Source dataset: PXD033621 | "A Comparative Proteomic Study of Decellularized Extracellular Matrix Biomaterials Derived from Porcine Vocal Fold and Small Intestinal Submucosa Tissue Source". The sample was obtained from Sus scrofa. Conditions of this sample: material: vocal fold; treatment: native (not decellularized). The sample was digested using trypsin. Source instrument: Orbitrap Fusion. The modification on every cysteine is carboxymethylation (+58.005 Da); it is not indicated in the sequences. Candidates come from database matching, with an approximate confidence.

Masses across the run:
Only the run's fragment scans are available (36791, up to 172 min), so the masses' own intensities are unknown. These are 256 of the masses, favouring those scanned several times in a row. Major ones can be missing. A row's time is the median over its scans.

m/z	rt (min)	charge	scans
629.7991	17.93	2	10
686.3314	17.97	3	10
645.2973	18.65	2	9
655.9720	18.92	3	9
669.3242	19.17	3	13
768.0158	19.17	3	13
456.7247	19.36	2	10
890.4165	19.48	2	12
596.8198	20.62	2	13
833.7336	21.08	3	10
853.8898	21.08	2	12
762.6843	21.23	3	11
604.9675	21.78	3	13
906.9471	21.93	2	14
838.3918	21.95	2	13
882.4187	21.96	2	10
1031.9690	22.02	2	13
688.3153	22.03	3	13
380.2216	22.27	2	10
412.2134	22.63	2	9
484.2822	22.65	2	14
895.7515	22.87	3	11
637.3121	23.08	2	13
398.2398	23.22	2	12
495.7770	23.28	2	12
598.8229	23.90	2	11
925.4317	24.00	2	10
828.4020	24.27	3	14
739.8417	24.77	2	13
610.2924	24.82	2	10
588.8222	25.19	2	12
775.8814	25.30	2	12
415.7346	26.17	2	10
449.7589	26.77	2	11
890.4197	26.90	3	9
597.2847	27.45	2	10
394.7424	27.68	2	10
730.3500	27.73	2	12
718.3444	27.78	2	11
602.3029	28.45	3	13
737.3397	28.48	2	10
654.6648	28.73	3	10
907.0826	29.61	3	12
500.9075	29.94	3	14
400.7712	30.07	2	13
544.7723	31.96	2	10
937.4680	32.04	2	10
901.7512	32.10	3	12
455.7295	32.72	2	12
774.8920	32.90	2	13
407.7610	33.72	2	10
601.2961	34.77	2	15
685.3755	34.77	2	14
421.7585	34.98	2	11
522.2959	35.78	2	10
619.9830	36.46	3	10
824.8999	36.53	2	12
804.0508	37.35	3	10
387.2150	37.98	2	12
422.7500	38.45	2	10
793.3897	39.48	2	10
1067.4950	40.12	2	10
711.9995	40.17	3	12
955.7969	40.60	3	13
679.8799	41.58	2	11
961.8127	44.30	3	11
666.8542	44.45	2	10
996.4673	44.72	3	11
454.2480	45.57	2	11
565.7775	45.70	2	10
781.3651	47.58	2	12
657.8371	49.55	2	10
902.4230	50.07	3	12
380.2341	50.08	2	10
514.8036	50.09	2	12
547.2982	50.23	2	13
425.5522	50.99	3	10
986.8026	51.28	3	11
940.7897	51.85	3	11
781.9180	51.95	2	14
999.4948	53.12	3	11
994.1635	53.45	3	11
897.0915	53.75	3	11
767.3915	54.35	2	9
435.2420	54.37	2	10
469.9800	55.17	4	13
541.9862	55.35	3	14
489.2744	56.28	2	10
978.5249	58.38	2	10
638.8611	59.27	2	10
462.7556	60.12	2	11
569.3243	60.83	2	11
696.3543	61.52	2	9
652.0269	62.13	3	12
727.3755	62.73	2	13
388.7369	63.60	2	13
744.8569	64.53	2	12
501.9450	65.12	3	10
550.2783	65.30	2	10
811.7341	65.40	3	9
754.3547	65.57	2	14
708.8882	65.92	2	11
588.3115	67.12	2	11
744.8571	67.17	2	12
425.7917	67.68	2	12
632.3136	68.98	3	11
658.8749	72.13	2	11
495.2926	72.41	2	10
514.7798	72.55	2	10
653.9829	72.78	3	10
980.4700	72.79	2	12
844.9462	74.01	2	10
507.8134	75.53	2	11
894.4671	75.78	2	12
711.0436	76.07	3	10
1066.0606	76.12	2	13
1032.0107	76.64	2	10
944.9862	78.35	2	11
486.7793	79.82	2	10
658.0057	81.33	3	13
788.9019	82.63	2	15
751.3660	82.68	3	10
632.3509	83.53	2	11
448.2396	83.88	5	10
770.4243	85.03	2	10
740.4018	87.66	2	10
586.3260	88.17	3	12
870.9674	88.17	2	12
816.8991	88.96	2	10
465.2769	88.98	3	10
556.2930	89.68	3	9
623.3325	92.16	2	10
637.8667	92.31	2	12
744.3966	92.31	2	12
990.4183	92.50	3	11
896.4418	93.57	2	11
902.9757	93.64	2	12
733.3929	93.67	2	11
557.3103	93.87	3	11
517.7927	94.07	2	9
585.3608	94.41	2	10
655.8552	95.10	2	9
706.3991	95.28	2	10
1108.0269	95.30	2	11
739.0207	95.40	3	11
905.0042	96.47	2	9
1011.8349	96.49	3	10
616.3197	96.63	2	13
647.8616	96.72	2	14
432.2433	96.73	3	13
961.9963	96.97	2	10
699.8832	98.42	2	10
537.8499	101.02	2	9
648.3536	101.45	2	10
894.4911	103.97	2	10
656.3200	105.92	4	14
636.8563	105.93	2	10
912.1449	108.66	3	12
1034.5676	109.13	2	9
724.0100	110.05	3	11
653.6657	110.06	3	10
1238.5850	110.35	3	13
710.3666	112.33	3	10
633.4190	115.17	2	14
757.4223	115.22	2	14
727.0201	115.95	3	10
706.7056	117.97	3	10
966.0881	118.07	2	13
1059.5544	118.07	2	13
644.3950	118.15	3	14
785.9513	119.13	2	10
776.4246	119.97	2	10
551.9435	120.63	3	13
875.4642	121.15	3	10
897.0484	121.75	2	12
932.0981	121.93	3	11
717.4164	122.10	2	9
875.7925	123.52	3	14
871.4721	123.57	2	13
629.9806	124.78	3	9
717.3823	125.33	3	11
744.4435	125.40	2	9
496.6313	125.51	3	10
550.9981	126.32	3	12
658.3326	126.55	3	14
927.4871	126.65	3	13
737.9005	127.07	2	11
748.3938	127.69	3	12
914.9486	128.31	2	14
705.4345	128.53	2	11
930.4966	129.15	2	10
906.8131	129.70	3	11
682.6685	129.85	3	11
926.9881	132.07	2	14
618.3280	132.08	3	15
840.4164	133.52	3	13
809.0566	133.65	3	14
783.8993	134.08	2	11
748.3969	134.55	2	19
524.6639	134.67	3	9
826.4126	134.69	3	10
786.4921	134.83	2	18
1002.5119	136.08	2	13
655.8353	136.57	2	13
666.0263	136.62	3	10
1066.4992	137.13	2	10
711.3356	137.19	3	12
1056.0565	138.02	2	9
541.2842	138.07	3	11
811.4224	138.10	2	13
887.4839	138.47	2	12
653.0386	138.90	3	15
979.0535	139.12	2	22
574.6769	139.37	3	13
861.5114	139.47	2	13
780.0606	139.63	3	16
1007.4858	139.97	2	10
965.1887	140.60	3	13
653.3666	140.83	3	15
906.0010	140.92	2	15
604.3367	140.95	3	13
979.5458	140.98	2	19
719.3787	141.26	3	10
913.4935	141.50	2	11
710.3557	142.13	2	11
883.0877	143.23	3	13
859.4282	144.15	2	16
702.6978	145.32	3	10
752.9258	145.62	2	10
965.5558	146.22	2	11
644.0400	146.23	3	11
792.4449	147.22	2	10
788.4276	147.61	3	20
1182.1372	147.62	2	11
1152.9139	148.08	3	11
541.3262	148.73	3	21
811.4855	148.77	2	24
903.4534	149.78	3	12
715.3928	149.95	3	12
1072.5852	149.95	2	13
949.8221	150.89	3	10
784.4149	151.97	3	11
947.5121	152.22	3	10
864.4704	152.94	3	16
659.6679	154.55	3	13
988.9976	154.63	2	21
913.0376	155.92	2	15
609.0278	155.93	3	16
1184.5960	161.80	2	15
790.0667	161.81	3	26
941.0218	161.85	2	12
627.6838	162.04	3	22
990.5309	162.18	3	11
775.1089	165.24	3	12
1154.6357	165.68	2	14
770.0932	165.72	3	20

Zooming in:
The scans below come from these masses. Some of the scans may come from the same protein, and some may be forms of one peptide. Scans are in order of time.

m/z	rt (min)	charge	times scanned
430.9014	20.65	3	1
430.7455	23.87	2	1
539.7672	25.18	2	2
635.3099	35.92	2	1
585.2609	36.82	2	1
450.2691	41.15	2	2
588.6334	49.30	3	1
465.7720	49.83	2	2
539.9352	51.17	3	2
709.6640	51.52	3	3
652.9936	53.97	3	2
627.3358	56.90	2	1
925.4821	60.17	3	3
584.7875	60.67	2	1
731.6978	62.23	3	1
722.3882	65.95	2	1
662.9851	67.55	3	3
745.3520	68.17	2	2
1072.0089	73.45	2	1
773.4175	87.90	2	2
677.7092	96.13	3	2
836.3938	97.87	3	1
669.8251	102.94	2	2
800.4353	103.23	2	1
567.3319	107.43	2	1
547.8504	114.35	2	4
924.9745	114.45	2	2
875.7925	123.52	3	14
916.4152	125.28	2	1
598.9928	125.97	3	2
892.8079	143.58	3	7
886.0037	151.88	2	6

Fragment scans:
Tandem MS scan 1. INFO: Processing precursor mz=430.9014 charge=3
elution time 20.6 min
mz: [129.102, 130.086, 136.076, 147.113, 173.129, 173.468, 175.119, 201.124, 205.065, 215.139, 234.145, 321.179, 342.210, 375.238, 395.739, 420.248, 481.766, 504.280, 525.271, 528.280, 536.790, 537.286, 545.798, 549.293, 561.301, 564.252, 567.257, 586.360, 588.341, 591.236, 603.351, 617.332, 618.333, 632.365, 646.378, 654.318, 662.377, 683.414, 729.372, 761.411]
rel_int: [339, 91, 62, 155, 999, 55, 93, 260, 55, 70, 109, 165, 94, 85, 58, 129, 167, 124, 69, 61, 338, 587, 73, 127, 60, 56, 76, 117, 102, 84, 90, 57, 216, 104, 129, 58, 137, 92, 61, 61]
Candidate sequences:
1) SLQGDKLEVSSK: 0.99
Assigned peaks:
- y1-H2O, 129.102
- y1-NH3, 130.086
- y1, 147.113
- a2, 173.129
- b2, 201.124
- y2, 234.145
- y3, 321.179
- y7^2+, 395.739
- y4, 420.248
- y9^2+, 481.766
- y10-H2O^2+, 536.790
- y10-NH3^2+, 537.286
- y10^2+, 545.798
- y5, 549.293
- y6, 662.377

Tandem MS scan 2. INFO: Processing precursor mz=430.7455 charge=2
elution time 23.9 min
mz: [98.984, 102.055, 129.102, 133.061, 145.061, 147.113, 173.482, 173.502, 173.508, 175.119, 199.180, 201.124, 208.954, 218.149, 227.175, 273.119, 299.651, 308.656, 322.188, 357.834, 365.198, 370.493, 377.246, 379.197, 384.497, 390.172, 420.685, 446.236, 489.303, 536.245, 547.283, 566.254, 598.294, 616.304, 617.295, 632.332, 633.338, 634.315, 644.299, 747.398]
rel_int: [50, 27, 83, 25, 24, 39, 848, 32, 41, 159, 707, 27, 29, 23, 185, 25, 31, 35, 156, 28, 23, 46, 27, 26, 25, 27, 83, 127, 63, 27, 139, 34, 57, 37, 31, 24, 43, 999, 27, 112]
Candidate sequences:
1) LLSTGVDR: 0.99
Assigned peaks:
- y1, 175.119
- a2, 199.180
- LS internal, 201.124
- b2, 227.175
- y2-NH3, 273.119
- y6-H2O^2+, 308.656
- y7-H2O^2+, 365.198
- y4, 446.236
- y5, 547.283
- y6-H2O, 616.304
- y6, 634.315
- y7, 747.398

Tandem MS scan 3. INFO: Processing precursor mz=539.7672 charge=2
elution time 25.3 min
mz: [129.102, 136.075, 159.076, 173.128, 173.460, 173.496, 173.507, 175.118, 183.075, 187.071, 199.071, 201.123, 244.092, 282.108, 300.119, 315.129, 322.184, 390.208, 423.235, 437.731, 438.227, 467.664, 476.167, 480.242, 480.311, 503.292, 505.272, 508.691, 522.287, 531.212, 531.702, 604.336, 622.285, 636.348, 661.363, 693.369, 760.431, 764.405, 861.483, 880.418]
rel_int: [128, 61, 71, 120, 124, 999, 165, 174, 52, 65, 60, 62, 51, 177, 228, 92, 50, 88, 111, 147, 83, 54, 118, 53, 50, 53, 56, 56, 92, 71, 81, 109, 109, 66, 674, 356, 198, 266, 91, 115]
Candidate sequences:
1) ADQAGNVTFR: 0.99
Assigned peaks:
- a2, 159.076
- y1, 175.118
- b2, 187.071
- b3, 315.129
- y2, 322.184
- y3, 423.235
- y8-H2O^2+, 437.731
- y8-NH3^2+, 438.227
- y4-NH3, 505.272
- y5, 636.348
- y6, 693.369
- y7, 764.405

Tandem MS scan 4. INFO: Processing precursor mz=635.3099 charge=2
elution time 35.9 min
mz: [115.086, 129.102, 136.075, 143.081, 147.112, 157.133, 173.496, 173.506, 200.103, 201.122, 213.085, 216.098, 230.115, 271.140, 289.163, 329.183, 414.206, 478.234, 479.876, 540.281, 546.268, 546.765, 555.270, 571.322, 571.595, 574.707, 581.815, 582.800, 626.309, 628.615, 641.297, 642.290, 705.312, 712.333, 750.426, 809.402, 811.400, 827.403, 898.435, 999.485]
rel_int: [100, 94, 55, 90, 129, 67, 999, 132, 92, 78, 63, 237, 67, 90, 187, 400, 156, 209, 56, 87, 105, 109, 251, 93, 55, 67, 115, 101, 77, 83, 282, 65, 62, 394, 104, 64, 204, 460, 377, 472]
Candidate sequences:
1) AAQTSVAYGCIK: 0.99
Assigned peaks:
- a2, 115.086
- y1-H2O, 129.102
- immonium Y, 136.075
- b2, 143.081
- y1, 147.112
- AQ internal, 200.103
- QT internal, 230.115
- b3, 271.140
- y4, 478.234
- b6-H2O, 540.281
- y10-H2O^2+, 555.270
- precursor-H2O^2+, 626.309
- y5, 641.297
- y6, 712.333
- y7, 811.400
- y8, 898.435
- y9, 999.485

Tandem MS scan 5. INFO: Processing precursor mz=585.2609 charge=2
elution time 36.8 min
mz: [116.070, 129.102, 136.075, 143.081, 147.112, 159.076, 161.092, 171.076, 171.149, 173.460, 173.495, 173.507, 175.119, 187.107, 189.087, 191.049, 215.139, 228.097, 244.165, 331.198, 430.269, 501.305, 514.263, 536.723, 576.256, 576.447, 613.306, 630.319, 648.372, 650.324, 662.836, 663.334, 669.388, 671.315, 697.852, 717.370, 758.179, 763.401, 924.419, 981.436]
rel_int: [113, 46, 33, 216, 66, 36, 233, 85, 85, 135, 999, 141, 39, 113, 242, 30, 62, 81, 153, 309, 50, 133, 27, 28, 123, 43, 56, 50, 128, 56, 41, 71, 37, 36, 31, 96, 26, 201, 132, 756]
Candidate sequences:
1) STGCDFAVSPK: 0.99
Assigned peaks:
- y1-H2O, 129.102
- y1, 147.112
- TG internal, 159.076
- a2, 161.092
- b2-H2O, 171.076
- VS internal, 187.107
- b2, 189.087
- b3-H2O, 228.097
- y2, 244.165
- y3, 331.198
- y4, 430.269
- y5, 501.305
- precursor-H2O^2+, 576.256
- y6, 648.372
- y7, 763.401
- y8, 924.419
- y9, 981.436

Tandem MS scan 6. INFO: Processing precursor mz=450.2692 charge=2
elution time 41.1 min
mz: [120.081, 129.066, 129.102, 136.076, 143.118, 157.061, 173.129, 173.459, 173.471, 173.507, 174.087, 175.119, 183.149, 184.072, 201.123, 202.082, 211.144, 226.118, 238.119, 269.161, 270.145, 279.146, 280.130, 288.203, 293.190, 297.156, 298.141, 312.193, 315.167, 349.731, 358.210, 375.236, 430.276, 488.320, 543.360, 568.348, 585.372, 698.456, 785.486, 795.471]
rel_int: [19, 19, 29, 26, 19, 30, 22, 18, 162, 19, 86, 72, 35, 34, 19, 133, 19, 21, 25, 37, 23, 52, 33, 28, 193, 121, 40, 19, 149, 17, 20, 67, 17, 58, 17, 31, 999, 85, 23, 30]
Candidate sequences:
1) NSLPITVR: 0.99
Assigned peaks:
- SL-CO internal, 173.129
- a2, 174.087
- y1, 175.119
- LP-CO internal, 183.149
- b2-H2O, 184.072
- SL internal, 201.123
- b2, 202.082
- LP internal, 211.144
- y5^2+, 293.190
- b3-H2O, 297.156
- b3-NH3, 298.141
- PIT internal, 312.193
- b3, 315.167
- y6^2+, 349.731
- y3-NH3, 358.210
- y3, 375.236
- y4, 488.320
- y5-NH3, 568.348
- y5, 585.372
- y6, 698.456
- y7, 785.486

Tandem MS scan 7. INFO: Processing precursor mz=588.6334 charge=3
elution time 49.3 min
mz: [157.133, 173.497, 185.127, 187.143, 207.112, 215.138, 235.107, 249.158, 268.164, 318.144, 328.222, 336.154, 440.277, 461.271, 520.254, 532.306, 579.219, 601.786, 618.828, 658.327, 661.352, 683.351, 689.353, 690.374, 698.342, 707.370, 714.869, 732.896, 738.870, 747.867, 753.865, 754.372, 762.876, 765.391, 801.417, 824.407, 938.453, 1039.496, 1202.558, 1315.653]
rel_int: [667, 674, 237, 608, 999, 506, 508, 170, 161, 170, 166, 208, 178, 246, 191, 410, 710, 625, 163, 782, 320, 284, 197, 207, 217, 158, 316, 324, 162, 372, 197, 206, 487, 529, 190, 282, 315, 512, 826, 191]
Candidate sequences:
1) YATLIYTNYEAGKEK: 0.99
Assigned peaks:
- TL-CO internal, 187.143
- a2, 207.112
- TL internal, 215.138
- b2, 235.107
- b3-H2O, 318.144
- TLI internal, 328.222
- b3, 336.154
- y4, 461.271
- y9^2+, 520.254
- y5, 532.306
- y10^2+, 601.786
- y11^2+, 658.327
- y6, 661.352
- b6-H2O, 707.370
- y12^2+, 714.869
- y13^2+, 765.391
- y7, 824.407
- y8, 938.453
- y9, 1039.496
- y10, 1202.558
- y11, 1315.653

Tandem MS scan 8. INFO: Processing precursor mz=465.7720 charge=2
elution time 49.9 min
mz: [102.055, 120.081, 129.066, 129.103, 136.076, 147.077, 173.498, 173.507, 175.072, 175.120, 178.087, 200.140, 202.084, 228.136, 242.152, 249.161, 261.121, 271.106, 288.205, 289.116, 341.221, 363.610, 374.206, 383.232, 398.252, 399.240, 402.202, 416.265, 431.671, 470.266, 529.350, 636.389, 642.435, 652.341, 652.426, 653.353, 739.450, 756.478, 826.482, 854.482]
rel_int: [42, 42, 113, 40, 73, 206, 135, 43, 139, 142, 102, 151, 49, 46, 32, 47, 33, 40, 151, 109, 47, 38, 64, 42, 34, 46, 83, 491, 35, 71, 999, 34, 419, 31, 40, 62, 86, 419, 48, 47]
Candidate sequences:
1) SSNLLQLR: 0.99
Assigned peaks:
- a2, 147.077
- b2, 175.072
- y1, 175.120
- NL-CO internal, 200.140
- SN internal, 202.084
- NL internal, 228.136
- LQ internal, 242.152
- a3, 261.121
- b3-H2O, 271.106
- y2, 288.205
- b3, 289.116
- NLL internal, 341.221
- a4, 374.206
- y3-H2O, 398.252
- y3-NH3, 399.240
- b4, 402.202
- y3, 416.265
- y4, 529.350
- y5, 642.435
- y6-NH3, 739.450
- y6, 756.478
- y7-NH3, 826.482

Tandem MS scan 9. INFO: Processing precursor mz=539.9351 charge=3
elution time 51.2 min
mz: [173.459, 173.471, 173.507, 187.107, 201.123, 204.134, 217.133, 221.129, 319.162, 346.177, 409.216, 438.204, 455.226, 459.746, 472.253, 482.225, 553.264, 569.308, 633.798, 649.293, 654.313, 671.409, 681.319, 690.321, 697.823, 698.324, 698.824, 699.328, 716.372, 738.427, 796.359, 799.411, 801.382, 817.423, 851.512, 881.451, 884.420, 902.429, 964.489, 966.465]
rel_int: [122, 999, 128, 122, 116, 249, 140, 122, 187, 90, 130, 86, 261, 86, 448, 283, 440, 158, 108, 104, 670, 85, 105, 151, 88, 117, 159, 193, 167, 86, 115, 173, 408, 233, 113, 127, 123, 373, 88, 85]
Candidate sequences:
1) KTNQPFTFTAYDGK: 0.99
Assigned peaks:
- y2-NH3, 187.107
- y2, 204.134
- y3, 319.162
- PFT internal, 346.177
- b7^2+, 409.216
- b4-NH3, 455.226
- b4, 472.253
- y4, 482.225
- y5, 553.264
- b5, 569.308
- y6, 654.313
- b12-NH3^2+, 699.328
- b6, 716.372
- b7-H2O, 799.411
- y7, 801.382
- b7, 817.423
- y8-H2O, 884.420
- y8, 902.429
- b8, 964.489

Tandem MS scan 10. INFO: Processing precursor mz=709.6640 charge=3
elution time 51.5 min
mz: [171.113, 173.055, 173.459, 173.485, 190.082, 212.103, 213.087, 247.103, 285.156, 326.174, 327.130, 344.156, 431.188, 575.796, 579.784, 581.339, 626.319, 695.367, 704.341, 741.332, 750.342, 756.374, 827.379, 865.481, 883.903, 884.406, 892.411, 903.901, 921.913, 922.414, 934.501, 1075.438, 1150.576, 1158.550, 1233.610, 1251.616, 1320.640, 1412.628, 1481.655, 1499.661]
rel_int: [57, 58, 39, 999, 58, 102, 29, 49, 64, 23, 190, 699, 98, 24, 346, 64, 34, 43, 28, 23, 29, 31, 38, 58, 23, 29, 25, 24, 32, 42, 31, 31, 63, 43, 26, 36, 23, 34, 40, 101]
Candidate sequences:
1) GLNPDIVRPQQSETCSPGGN: 0.90
Assigned peaks:
- b2, 171.113
- y2-NH3, 173.055
- y2, 190.082
- NP internal, 212.103
- PD internal, 213.087
- y3, 247.103
- b3, 285.156
- y4-NH3, 327.130
- y4, 344.156
- y5, 431.188
- PDIVR internal, 581.339
- b8, 865.481
- b16-NH3^2+, 883.903
- b16-NH3^2+ M+1, 884.406
- b16^2+, 892.411
- y17^2+, 921.913
- y17^2+ M+1, 922.414
- y14-H2O, 1499.661

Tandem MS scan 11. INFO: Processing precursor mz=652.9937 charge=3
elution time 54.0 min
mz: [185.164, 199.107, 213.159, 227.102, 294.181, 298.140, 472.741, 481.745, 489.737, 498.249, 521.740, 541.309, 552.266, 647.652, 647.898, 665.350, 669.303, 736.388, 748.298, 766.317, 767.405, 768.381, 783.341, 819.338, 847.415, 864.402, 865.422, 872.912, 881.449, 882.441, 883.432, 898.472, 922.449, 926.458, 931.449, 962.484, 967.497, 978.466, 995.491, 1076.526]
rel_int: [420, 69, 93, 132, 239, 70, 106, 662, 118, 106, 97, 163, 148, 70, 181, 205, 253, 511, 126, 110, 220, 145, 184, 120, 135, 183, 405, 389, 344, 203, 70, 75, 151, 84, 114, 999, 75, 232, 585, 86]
Candidate sequences:
1) LVGRDPENNPEALEEFK: 0.99
Assigned peaks:
- a2, 185.164
- PE-CO internal, 199.107
- b2, 213.159
- PE internal, 227.102
- y2, 294.181
- PEA internal, 298.140
- y8-H2O^2+, 472.741
- y8^2+, 481.745
- b9-NH3^2+, 489.737
- b9^2+, 498.249
- b5, 541.309
- y4, 552.266
- y5, 665.350
- y6, 736.388
- b7, 767.405
- y7-H2O, 847.415
- y15-NH3^2+, 864.402
- y7, 865.422
- y15^2+, 872.912
- b8, 881.449
- y16^2+, 922.449
- y8, 962.484
- a9, 967.497
- b9-NH3, 978.466
- b9, 995.491
- y9, 1076.526

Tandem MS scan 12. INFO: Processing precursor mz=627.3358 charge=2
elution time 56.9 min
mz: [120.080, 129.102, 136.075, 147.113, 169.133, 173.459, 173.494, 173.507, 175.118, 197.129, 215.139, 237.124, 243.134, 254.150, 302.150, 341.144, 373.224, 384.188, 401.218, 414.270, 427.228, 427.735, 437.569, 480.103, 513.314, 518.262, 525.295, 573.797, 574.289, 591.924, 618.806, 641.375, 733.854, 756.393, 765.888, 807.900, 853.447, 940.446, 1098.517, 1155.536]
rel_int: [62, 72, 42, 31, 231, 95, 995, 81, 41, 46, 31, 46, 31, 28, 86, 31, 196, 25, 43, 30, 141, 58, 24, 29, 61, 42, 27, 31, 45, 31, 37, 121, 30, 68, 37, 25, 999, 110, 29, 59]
Candidate sequences:
1) FGPVPDQPAGLR: 0.99
Assigned peaks:
- immonium F, 120.080
- y1, 175.118
- GPV internal, 254.150
- b3, 302.150
- PDQ internal, 341.144
- a4, 373.224
- b4, 401.218
- y8^2+, 427.228
- y5, 513.314
- y10^2+, 525.295
- y6, 641.375
- y7, 756.393
- y8, 853.447

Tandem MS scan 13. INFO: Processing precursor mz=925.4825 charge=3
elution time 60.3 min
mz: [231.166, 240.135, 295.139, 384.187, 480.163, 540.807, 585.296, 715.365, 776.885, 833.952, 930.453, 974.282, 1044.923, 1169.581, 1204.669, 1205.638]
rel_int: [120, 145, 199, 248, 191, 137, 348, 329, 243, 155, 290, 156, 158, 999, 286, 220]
Candidate sequences:
1) LASVPSGGAVAVAAAPGSAAPAAGSAPAAAEEK: 0.60
2) anything else: 0.40
Assigned peaks:
- AAP internal, 240.135
- PGSAA internal, 384.187
- y13^2+, 585.296
- y7, 715.365
- y18^2+, 776.885
- y10, 930.453
- y13, 1169.581
- b15-H2O, 1204.669

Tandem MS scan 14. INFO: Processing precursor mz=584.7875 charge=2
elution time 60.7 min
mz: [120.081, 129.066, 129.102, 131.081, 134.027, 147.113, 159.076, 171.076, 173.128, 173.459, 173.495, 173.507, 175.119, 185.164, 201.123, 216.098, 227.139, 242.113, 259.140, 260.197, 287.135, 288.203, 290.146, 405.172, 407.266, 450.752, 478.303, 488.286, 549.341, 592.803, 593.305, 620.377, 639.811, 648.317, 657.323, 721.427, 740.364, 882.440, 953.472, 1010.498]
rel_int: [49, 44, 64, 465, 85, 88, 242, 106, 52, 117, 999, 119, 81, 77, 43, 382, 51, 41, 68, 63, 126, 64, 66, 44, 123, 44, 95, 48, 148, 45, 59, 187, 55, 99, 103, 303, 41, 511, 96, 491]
Candidate sequences:
1) SAGACTAAAFLK: 0.99
Assigned peaks:
- immonium F, 120.081
- AG internal, 129.066
- y1-H2O, 129.102
- a2, 131.081
- y1, 147.113
- b2, 159.076
- b3, 216.098
- a4, 259.140
- y2, 260.197
- b4, 287.135
- y3, 407.266
- y4, 478.303
- y5, 549.341
- y6, 620.377
- y7, 721.427
- y8, 882.440
- y9, 953.472
- y10, 1010.498

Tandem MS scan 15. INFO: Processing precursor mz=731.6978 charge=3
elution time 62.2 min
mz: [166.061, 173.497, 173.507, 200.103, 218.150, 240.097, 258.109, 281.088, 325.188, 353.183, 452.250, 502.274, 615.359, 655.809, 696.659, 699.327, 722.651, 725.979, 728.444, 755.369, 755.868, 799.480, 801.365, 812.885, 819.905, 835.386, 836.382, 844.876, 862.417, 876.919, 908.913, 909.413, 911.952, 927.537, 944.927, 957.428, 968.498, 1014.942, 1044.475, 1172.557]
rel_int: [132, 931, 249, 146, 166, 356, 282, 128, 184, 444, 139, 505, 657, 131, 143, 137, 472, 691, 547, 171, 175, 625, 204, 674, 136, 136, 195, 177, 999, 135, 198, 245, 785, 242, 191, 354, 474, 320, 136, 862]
Candidate sequences:
1) EQIVVDLSHPGVSEDDQVAR: 0.90
Assigned peaks:
- b2-H2O, 240.097
- b2, 258.109
- b3-H2O, 353.183
- b4-H2O, 452.250
- y14^2+, 755.369
- y14^2+ M+1, 755.868
- y15^2+, 812.885
- y16^2+, 862.417
- y17^2+, 911.952
- y18^2+, 968.498
- y11, 1172.557

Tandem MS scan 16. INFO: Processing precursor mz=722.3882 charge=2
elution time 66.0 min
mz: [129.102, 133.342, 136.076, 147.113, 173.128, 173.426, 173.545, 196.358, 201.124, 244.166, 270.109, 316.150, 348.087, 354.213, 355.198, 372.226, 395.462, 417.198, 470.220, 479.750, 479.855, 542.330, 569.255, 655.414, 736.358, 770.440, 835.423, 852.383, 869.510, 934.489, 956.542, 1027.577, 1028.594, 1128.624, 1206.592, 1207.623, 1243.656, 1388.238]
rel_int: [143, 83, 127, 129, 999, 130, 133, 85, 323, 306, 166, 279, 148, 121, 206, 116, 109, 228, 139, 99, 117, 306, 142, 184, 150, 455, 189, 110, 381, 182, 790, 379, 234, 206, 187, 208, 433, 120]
Candidate sequences:
1) SLDTASVDLGIQPK: 0.99
Assigned peaks:
- y1-H2O, 129.102
- y1, 147.113
- a2, 173.128
- b2, 201.124
- y2, 244.166
- b3, 316.150
- y3-H2O, 354.213
- y3-NH3, 355.198
- y3, 372.226
- b4, 417.198
- y5, 542.330
- y6, 655.414
- y7, 770.440
- y8, 869.510
- y9, 956.542
- y10, 1027.577
- y11, 1128.624
- y12, 1243.656

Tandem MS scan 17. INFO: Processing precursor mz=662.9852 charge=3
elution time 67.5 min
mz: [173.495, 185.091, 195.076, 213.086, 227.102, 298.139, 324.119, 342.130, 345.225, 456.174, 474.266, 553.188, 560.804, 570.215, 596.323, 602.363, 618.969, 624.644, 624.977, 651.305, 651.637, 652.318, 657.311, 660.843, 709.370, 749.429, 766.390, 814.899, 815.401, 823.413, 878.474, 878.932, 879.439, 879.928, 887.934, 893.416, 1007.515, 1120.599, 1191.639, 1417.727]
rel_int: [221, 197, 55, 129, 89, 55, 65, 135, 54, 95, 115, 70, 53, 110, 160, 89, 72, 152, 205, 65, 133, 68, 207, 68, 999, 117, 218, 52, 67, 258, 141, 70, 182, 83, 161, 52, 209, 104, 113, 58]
Candidate sequences:
1) DPENNPEALEEFKEVAR: 0.99
Assigned peaks:
- a2, 185.091
- b2-H2O, 195.076
- b2, 213.086
- PE internal, 227.102
- PEA internal, 298.139
- b3-H2O, 324.119
- b3, 342.130
- y3, 345.225
- b4, 456.174
- y4, 474.266
- b5-NH3, 553.188
- y9^2+, 560.804
- b5, 570.215
- y10^2+, 596.323
- y5, 602.363
- y16^3+, 624.644
- y16^3+ M+1, 624.977
- precursor-NH3^3+, 657.311
- y11^2+, 660.843
- y12^2+, 709.370
- y6, 749.429
- y13^2+, 766.390
- y14-NH3^2+, 814.899
- y14-NH3^2+ M+1, 815.401
- y14^2+, 823.413
- y7, 878.474
- y15-H2O^2+, 878.932
- y15^2+, 887.934
- y8, 1007.515
- y9, 1120.599
- y10, 1191.639
- y12, 1417.727

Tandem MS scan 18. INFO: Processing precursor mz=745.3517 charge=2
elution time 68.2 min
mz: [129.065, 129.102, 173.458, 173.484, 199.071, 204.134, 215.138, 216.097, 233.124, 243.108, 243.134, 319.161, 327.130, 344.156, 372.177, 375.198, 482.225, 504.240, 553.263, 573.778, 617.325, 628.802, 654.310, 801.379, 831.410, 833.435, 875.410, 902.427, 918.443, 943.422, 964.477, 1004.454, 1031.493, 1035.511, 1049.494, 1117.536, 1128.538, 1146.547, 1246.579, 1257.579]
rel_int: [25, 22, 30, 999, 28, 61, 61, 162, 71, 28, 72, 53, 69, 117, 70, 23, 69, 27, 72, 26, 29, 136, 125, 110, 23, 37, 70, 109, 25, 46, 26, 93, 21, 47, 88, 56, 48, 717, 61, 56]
Compared with scan 9, this peptide measures about 128.09 Da lighter. The peaks in common include scan 9's y2, y3, y4, y5, y6, y7 and y8. Shifted by that mass: scan 9's b4 to 344.156 (b3 here).
Candidate sequences:
1) TNQPFTFTAYDGK: 0.99
Assigned peaks:
- y1-H2O, 129.102
- b2-NH3, 199.071
- y2, 204.134
- b2, 216.097
- NQ internal, 243.108
- y3, 319.161
- b3-NH3, 327.130
- b3, 344.156
- y4, 482.225
- y5, 553.263
- y10^2+, 573.778
- y11-H2O^2+, 628.802
- y6, 654.310
- y7, 801.379
- y8, 902.427
- y9-H2O, 1031.493
- y9, 1049.494
- y10-H2O, 1128.538
- y10, 1146.547
- y11-NH3, 1257.579
Apparently also in the isolation window: IEELEEEIEAER (2+), giving b2 243.134, b3 372.177, y3 375.198, y4 504.240, y5 617.325, y7 875.410, y8 1004.454, y9 1117.536, y10 1246.579

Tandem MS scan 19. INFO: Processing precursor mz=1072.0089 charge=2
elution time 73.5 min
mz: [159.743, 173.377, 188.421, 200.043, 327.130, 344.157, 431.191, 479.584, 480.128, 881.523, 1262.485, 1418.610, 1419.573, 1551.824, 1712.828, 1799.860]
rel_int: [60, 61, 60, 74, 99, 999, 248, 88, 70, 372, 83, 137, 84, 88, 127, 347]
Candidate sequences:
1) GLNLDIVRPQQSETCSPGGN: 0.90
Assigned peaks:
- y4-NH3, 327.130
- y4, 344.157
- y5, 431.191
- b8, 881.523
- y12, 1262.485
- y13, 1418.610
- b14, 1551.824
- b15, 1712.828
- b16, 1799.860

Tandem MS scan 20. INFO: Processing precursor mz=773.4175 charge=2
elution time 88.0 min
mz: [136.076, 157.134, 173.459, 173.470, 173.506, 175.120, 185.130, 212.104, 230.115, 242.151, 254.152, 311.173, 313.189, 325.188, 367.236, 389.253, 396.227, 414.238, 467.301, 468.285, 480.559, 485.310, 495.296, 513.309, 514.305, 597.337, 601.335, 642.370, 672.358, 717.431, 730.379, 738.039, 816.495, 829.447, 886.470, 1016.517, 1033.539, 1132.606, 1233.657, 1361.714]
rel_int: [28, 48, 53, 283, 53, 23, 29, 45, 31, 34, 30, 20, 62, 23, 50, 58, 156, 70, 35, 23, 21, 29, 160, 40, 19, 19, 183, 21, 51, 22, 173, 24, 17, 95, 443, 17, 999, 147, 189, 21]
Candidate sequences:
1) ALQTVFGVEPDLTR: 0.99
Assigned peaks:
- a2, 157.134
- y1, 175.120
- b2, 185.130
- QT-H2O internal, 212.104
- QT internal, 230.115
- LQ internal, 242.151
- b3, 313.189
- y3, 389.253
- b4-H2O, 396.227
- b4, 414.238
- a5, 485.310
- b5-H2O, 495.296
- b5, 513.309
- y5, 601.335
- b6-H2O, 642.370
- y12-H2O^2+, 672.358
- y6, 730.379
- y7, 829.447
- y8, 886.470
- y9-NH3, 1016.517
- y9, 1033.539
- y10, 1132.606
- y11, 1233.657
- y12, 1361.714

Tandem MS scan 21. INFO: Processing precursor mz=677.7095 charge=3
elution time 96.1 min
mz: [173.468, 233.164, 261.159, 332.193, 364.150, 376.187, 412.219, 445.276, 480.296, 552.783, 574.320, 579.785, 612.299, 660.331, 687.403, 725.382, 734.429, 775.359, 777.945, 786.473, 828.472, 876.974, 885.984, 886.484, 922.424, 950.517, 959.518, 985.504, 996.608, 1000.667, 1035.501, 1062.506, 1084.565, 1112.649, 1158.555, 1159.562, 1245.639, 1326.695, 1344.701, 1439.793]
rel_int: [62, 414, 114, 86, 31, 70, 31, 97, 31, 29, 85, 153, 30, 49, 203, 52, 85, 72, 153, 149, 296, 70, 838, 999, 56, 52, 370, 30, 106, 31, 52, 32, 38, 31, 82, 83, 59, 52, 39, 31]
Candidate sequences:
1) IFDTSLSRDPLVIELGQK: 0.99
Assigned peaks:
- a2, 233.164
- b2, 261.159
- y3, 332.193
- FDT internal, 364.150
- b3, 376.187
- y4, 445.276
- y5, 574.320
- y6, 687.403
- y13^2+, 734.429
- y14^2+, 777.945
- y7, 786.473
- y15^2+, 828.472
- y16-H2O^2+, 876.974
- y16^2+, 885.984
- y16^2+ M+1, 886.484
- y17-H2O^2+, 950.517
- y17^2+, 959.518
- y9, 996.608
- b9, 1035.501
- b11, 1245.639
- b12-H2O, 1326.695
- b13-H2O, 1439.793

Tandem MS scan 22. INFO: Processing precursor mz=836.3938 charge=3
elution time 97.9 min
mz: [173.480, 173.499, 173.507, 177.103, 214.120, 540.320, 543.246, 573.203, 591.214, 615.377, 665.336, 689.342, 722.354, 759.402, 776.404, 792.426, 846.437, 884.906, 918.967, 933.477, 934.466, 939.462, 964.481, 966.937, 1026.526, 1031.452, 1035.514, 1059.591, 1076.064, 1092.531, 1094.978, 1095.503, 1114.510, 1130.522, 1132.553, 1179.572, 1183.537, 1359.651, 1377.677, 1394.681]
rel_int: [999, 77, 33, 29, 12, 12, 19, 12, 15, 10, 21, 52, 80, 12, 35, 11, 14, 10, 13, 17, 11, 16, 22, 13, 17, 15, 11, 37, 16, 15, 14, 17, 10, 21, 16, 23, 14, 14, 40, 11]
Candidate sequences:
1) GSDCGIVNVNIPTSGAEIGGAFGGEK: 0.90
Assigned peaks:
- b6-H2O, 573.203
- b6, 591.214
- y7, 665.336
- y15^2+, 689.342
- y8, 722.354
- y10, 964.481
- y11, 1035.514
- y12, 1092.531
- b11, 1130.522
- y13, 1179.572
- y15-H2O, 1359.651
- y15, 1377.677

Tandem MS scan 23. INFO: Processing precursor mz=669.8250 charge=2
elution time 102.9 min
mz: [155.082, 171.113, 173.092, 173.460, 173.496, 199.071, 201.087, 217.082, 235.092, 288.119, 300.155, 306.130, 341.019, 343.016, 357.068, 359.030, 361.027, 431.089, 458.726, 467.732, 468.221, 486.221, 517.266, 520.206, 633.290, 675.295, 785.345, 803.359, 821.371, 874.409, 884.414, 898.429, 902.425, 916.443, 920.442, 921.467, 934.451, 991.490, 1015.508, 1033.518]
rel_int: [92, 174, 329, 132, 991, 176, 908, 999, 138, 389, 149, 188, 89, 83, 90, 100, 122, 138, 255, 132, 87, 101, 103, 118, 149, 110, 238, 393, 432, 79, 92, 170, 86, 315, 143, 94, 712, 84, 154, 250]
Candidate sequences:
1) IGADEFSTLVAES: 0.99
Assigned peaks:
- b2, 171.113
- AE-CO internal, 173.092
- AE internal, 201.087
- y2-H2O, 217.082
- y2, 235.092
- y3-H2O, 288.119
- VAE internal, 300.155
- y3, 306.130
- b5, 486.221
- b6, 633.290
- b8-H2O, 803.359
- b8, 821.371
- b9-H2O, 916.443
- b9, 934.451
- b10-H2O, 1015.508
- b10, 1033.518

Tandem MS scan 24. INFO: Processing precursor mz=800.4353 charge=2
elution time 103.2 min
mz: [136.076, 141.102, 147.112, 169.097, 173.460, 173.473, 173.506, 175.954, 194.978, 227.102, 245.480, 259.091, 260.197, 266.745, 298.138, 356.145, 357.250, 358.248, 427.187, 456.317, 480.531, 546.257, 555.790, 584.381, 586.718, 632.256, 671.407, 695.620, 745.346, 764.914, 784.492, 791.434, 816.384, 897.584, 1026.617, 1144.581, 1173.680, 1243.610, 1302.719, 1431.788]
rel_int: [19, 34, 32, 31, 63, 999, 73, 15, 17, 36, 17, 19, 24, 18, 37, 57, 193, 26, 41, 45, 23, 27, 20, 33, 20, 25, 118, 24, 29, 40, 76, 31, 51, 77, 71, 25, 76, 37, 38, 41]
Candidate sequences:
1) APEEFELLSQVPLK: 0.99
Assigned peaks:
- a2, 141.102
- y1, 147.112
- b2, 169.097
- PE internal, 227.102
- EE internal, 259.091
- y2, 260.197
- b3, 298.138
- PEE internal, 356.145
- y3, 357.250
- b4, 427.187
- y4, 456.317
- y5, 584.381
- PEEFE internal, 632.256
- y6, 671.407
- y13^2+, 764.914
- y7, 784.492
- precursor-H2O^2+, 791.434
- b7, 816.384
- y8, 897.584
- y9, 1026.617
- y10, 1173.680
- b11, 1243.610
- y11, 1302.719
- y12, 1431.788

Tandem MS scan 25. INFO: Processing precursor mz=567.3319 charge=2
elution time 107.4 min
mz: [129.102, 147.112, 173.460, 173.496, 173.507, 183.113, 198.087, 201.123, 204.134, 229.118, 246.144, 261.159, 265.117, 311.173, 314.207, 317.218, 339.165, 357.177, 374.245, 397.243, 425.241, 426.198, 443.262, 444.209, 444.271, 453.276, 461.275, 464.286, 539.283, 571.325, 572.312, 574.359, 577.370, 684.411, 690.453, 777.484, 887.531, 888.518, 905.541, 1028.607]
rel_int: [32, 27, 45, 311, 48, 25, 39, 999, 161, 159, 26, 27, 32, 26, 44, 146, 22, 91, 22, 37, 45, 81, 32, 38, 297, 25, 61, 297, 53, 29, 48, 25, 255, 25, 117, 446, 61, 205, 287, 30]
Candidate sequences:
1) DIQSIIFLGK: 0.99
Assigned peaks:
- y1-H2O, 129.102
- y1, 147.112
- a2, 201.123
- y2, 204.134
- b2, 229.118
- IF internal, 261.159
- SII internal, 314.207
- y3, 317.218
- b3-H2O, 339.165
- b3, 357.177
- IIF internal, 374.245
- b4-H2O, 426.198
- b4, 444.209
- y8-H2O^2+, 444.271
- y8^2+, 453.276
- SIIF internal, 461.275
- y4, 464.286
- b5-H2O, 539.283
- y5, 577.370
- y6, 690.453
- y7, 777.484
- y8-H2O, 887.531
- y8-NH3, 888.518
- y8, 905.541

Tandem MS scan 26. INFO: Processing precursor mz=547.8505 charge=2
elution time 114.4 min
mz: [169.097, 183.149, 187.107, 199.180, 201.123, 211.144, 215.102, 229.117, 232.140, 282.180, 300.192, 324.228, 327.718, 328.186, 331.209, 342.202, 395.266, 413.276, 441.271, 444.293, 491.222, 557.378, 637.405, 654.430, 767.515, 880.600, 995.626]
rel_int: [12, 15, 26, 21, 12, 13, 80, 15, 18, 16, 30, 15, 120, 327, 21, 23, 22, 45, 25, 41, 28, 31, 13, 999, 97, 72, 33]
Candidate sequences:
1) VDLLPLLVGR: 0.99
Assigned peaks:
- LP-CO internal, 183.149
- a2, 187.107
- DL-CO internal, 201.123
- LP internal, 211.144
- b2, 215.102
- DL internal, 229.117
- y2, 232.140
- a3, 300.192
- LLP internal, 324.228
- y6^2+, 327.718
- b3, 328.186
- y3, 331.209
- DLL internal, 342.202
- a4, 413.276
- b4, 441.271
- y4, 444.293
- y5, 557.378
- y6-NH3, 637.405
- y6, 654.430
- y7, 767.515
- y8, 880.600
- y9, 995.626

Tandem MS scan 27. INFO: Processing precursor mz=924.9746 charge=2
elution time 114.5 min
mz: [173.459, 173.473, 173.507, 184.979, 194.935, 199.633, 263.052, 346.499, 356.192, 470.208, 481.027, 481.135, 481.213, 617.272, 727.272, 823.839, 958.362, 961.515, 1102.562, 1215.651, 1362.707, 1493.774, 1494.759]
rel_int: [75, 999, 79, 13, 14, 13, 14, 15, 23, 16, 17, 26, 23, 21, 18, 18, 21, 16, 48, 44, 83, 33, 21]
Candidate sequences:
1) LGNAMFIDEQLELLDK: 0.90
Assigned peaks:
- b4, 356.192
- b5-NH3, 470.208
- b6-NH3, 617.272
- y9, 1102.562
- y10, 1215.651
- y11, 1362.707
- y12, 1493.774

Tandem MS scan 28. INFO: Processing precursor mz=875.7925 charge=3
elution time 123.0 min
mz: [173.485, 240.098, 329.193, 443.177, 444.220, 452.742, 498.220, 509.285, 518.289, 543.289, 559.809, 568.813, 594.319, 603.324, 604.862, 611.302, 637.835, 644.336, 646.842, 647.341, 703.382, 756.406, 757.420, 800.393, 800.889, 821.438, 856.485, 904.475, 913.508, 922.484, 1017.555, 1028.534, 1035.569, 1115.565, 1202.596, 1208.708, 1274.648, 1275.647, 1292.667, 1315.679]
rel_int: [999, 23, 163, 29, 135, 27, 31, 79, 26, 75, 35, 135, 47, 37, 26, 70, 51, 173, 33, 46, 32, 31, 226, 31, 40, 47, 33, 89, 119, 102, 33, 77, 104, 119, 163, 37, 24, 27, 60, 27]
Candidate sequences: none found

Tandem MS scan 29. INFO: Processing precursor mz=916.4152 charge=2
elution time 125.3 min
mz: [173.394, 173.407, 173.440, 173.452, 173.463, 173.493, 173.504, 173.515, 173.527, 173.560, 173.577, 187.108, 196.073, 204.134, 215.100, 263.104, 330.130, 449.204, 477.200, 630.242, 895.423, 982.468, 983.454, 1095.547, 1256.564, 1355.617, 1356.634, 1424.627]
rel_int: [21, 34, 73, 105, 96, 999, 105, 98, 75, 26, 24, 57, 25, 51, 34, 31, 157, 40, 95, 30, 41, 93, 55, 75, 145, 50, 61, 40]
Candidate sequences:
1) DVDFVCISDNYWLGK: 0.99
Assigned peaks:
- a2, 187.108
- y2, 204.134
- b2, 215.100
- b3, 330.130
- a4, 449.204
- b4, 477.200
- y7, 895.423
- y8, 982.468
- y9, 1095.547
- y10, 1256.564
- y11, 1355.617

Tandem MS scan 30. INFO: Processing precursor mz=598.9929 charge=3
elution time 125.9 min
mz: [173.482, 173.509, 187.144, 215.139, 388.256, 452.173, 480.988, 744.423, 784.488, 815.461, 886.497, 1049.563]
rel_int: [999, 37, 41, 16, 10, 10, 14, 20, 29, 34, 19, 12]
Candidate sequences:
1) TLLVDGFYAAEQVLQK: 0.90
Assigned peaks:
- a2, 187.144
- b2, 215.139
- y3, 388.256
- y6, 744.423
- y7, 815.461
- y8, 886.497
- y9, 1049.563

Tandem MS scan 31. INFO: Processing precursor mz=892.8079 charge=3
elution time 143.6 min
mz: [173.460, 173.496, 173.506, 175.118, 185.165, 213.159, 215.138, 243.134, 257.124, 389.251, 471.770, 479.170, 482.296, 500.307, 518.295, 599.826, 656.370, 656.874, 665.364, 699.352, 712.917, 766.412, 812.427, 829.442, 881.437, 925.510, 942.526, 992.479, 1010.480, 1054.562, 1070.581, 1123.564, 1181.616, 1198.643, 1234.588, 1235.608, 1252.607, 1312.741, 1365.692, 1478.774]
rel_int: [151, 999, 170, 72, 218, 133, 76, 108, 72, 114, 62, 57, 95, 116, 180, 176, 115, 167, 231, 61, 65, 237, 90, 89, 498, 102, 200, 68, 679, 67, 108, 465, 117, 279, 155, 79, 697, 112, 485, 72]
Candidate sequences:
1) VISTVTNNIQQIIEIEDTFETLR: 0.99
Assigned peaks:
- y1, 175.118
- a2, 185.165
- b2, 213.159
- TL internal, 215.138
- IE internal, 243.134
- QQ internal, 257.124
- y3, 389.251
- b5-H2O, 482.296
- b5, 500.307
- y4, 518.295
- y5, 665.364
- y6, 766.412
- b8, 829.442
- y7, 881.437
- b9, 942.526
- y8, 1010.480
- b10, 1070.581
- y9, 1123.564
- b11-NH3, 1181.616
- b11, 1198.643
- y10-H2O, 1234.588
- y10, 1252.607
- y11, 1365.692
- y12, 1478.774

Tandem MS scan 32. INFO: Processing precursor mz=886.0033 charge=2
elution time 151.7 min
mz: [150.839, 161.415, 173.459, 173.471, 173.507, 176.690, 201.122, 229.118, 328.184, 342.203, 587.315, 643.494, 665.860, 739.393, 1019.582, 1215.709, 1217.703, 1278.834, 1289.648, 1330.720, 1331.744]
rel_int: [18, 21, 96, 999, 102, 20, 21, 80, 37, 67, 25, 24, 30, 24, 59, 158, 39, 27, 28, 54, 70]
Candidate sequences:
1) VEIVDPVDIYLNLLR: 0.90
Assigned peaks:
- a2, 201.122
- b2, 229.118
- IVD internal, 328.184
- b3, 342.203
- y11^2+, 665.860
- y8, 1019.582
- y10, 1215.709
- y11, 1330.720

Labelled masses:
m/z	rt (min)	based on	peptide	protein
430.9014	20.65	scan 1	SLQGDKLEVSSK	TGFBI
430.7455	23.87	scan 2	LLSTGVDR	C3
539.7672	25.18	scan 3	ADQAGNVTFR	OXCT1
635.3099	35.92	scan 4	AAQTSVAYGCIK	Arginine--tRNA ligase, cytoplasmic (A0A480TM87)
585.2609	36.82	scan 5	STGCDFAVSPK	OXCT1
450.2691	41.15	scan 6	NSLPITVR	C3
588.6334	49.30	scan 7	YATLIYTNYEAGKEK	GSTP1
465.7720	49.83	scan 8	SSNLLQLR	Serpin domain-containing protein (A0A8D1KS61)
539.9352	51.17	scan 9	KTNQPFTFTAYDGK	LCN1
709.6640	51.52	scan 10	GLNPDIVRPQQSETCSPGGN	LCN1
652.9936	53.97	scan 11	LVGRDPENNPEALEEFK	LCN1
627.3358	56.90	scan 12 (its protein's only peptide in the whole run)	FGPVPDQPAGLR	Prolactin regulatory element-binding protein (A0A480ZCW0) (rests on one peptide)
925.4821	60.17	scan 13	LASVPSGGAVAVAAAPGSAAPAAGSAPAAAEEK (uncertain)	Large ribosomal subunit protein P2 (A0A480VEA4), if the peptide is right
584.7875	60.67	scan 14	SAGACTAAAFLK	LAP3
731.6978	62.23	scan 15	EQIVVDLSHPGVSEDDQVAR	UGDH
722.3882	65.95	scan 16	SLDTASVDLGIQPK	Trimethyllysine dioxygenase, mitochondrial (A0A8D0NPK4)
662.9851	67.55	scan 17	DPENNPEALEEFKEVAR	LCN1
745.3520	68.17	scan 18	TNQPFTFTAYDGK	LCN1
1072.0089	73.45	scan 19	GLNLDIVRPQQSETCSPGGN	a variant or close relative of LCN1
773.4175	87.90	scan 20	ALQTVFGVEPDLTR	CNDP2
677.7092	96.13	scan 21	IFDTSLSRDPLVIELGQK	peptidylprolyl isomerase (A0A4X1WDW0)
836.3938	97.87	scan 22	GSDCGIVNVNIPTSGAEIGGAFGGEK	Alpha-aminoadipic semialdehyde dehydrogenase (A0A481AQ46)
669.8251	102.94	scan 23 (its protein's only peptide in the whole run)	IGADEFSTLVAES	PVALB (rests on one peptide)
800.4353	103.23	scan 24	APEEFELLSQVPLK	Trimethyllysine dioxygenase, mitochondrial (A0A8D0NPK4)
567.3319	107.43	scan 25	DIQSIIFLGK	a variant or close relative of Serpin domain-containing protein (A0A8D1KS61)
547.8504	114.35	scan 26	VDLLPLLVGR	TGM2
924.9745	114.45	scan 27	LGNAMFIDEQLELLDK	Serpin domain-containing protein (A0A8D1KS61)
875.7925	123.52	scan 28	not assigned	-
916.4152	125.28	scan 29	DVDFVCISDNYWLGK	CNDP2
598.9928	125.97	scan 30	TLLVDGFYAAEQVLQK	Trimethyllysine dioxygenase, mitochondrial (A0A8D0NPK4)
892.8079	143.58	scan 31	VISTVTNNIQQIIEIEDTFETLR	TGFBI
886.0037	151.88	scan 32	VEIVDPVDIYLNLLR	PGM5

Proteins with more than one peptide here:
- Scans 1 and 31: 2 peptides of Transforming growth factor-beta-induced protein ig-h3 (TGFBI, O11780). These scans cover residues 235-257 and 591-602 of its 683 residues.
- Scans 2 and 6: 2 peptides of Complement C3 (C3, P01025). These scans cover residues 416-423 and 1418-1425 of its 1661 residues.
- Scans 3 and 5: 2 peptides of Succinyl-CoA:3-ketoacid coenzyme A transferase 1, mitochondrial (OXCT1, Q29551). These scans cover residues 215-224 and 501-511 of its 520 residues.
- Scans 8, 25 and 27: 3 peptides of Serpin domain-containing protein (A0A8D1KS61) or of its close relatives.
- Scans 9, 10, 11, 17, 18 and 19: 6 peptides of Lipocalin-1 (LCN1, P53715) or of its close relatives.
- Scans 16, 24 and 30: 3 peptides of Trimethyllysine dioxygenase, mitochondrial (A0A8D0NPK4). These scans cover residues 147-160 and 322-351 of its 474 residues.
- Scans 20 and 29: 2 peptides of Cytosolic non-specific dipeptidase (CNDP2, F1SNL7). These scans cover residues 187-201 and 400-413 of its 475 residues.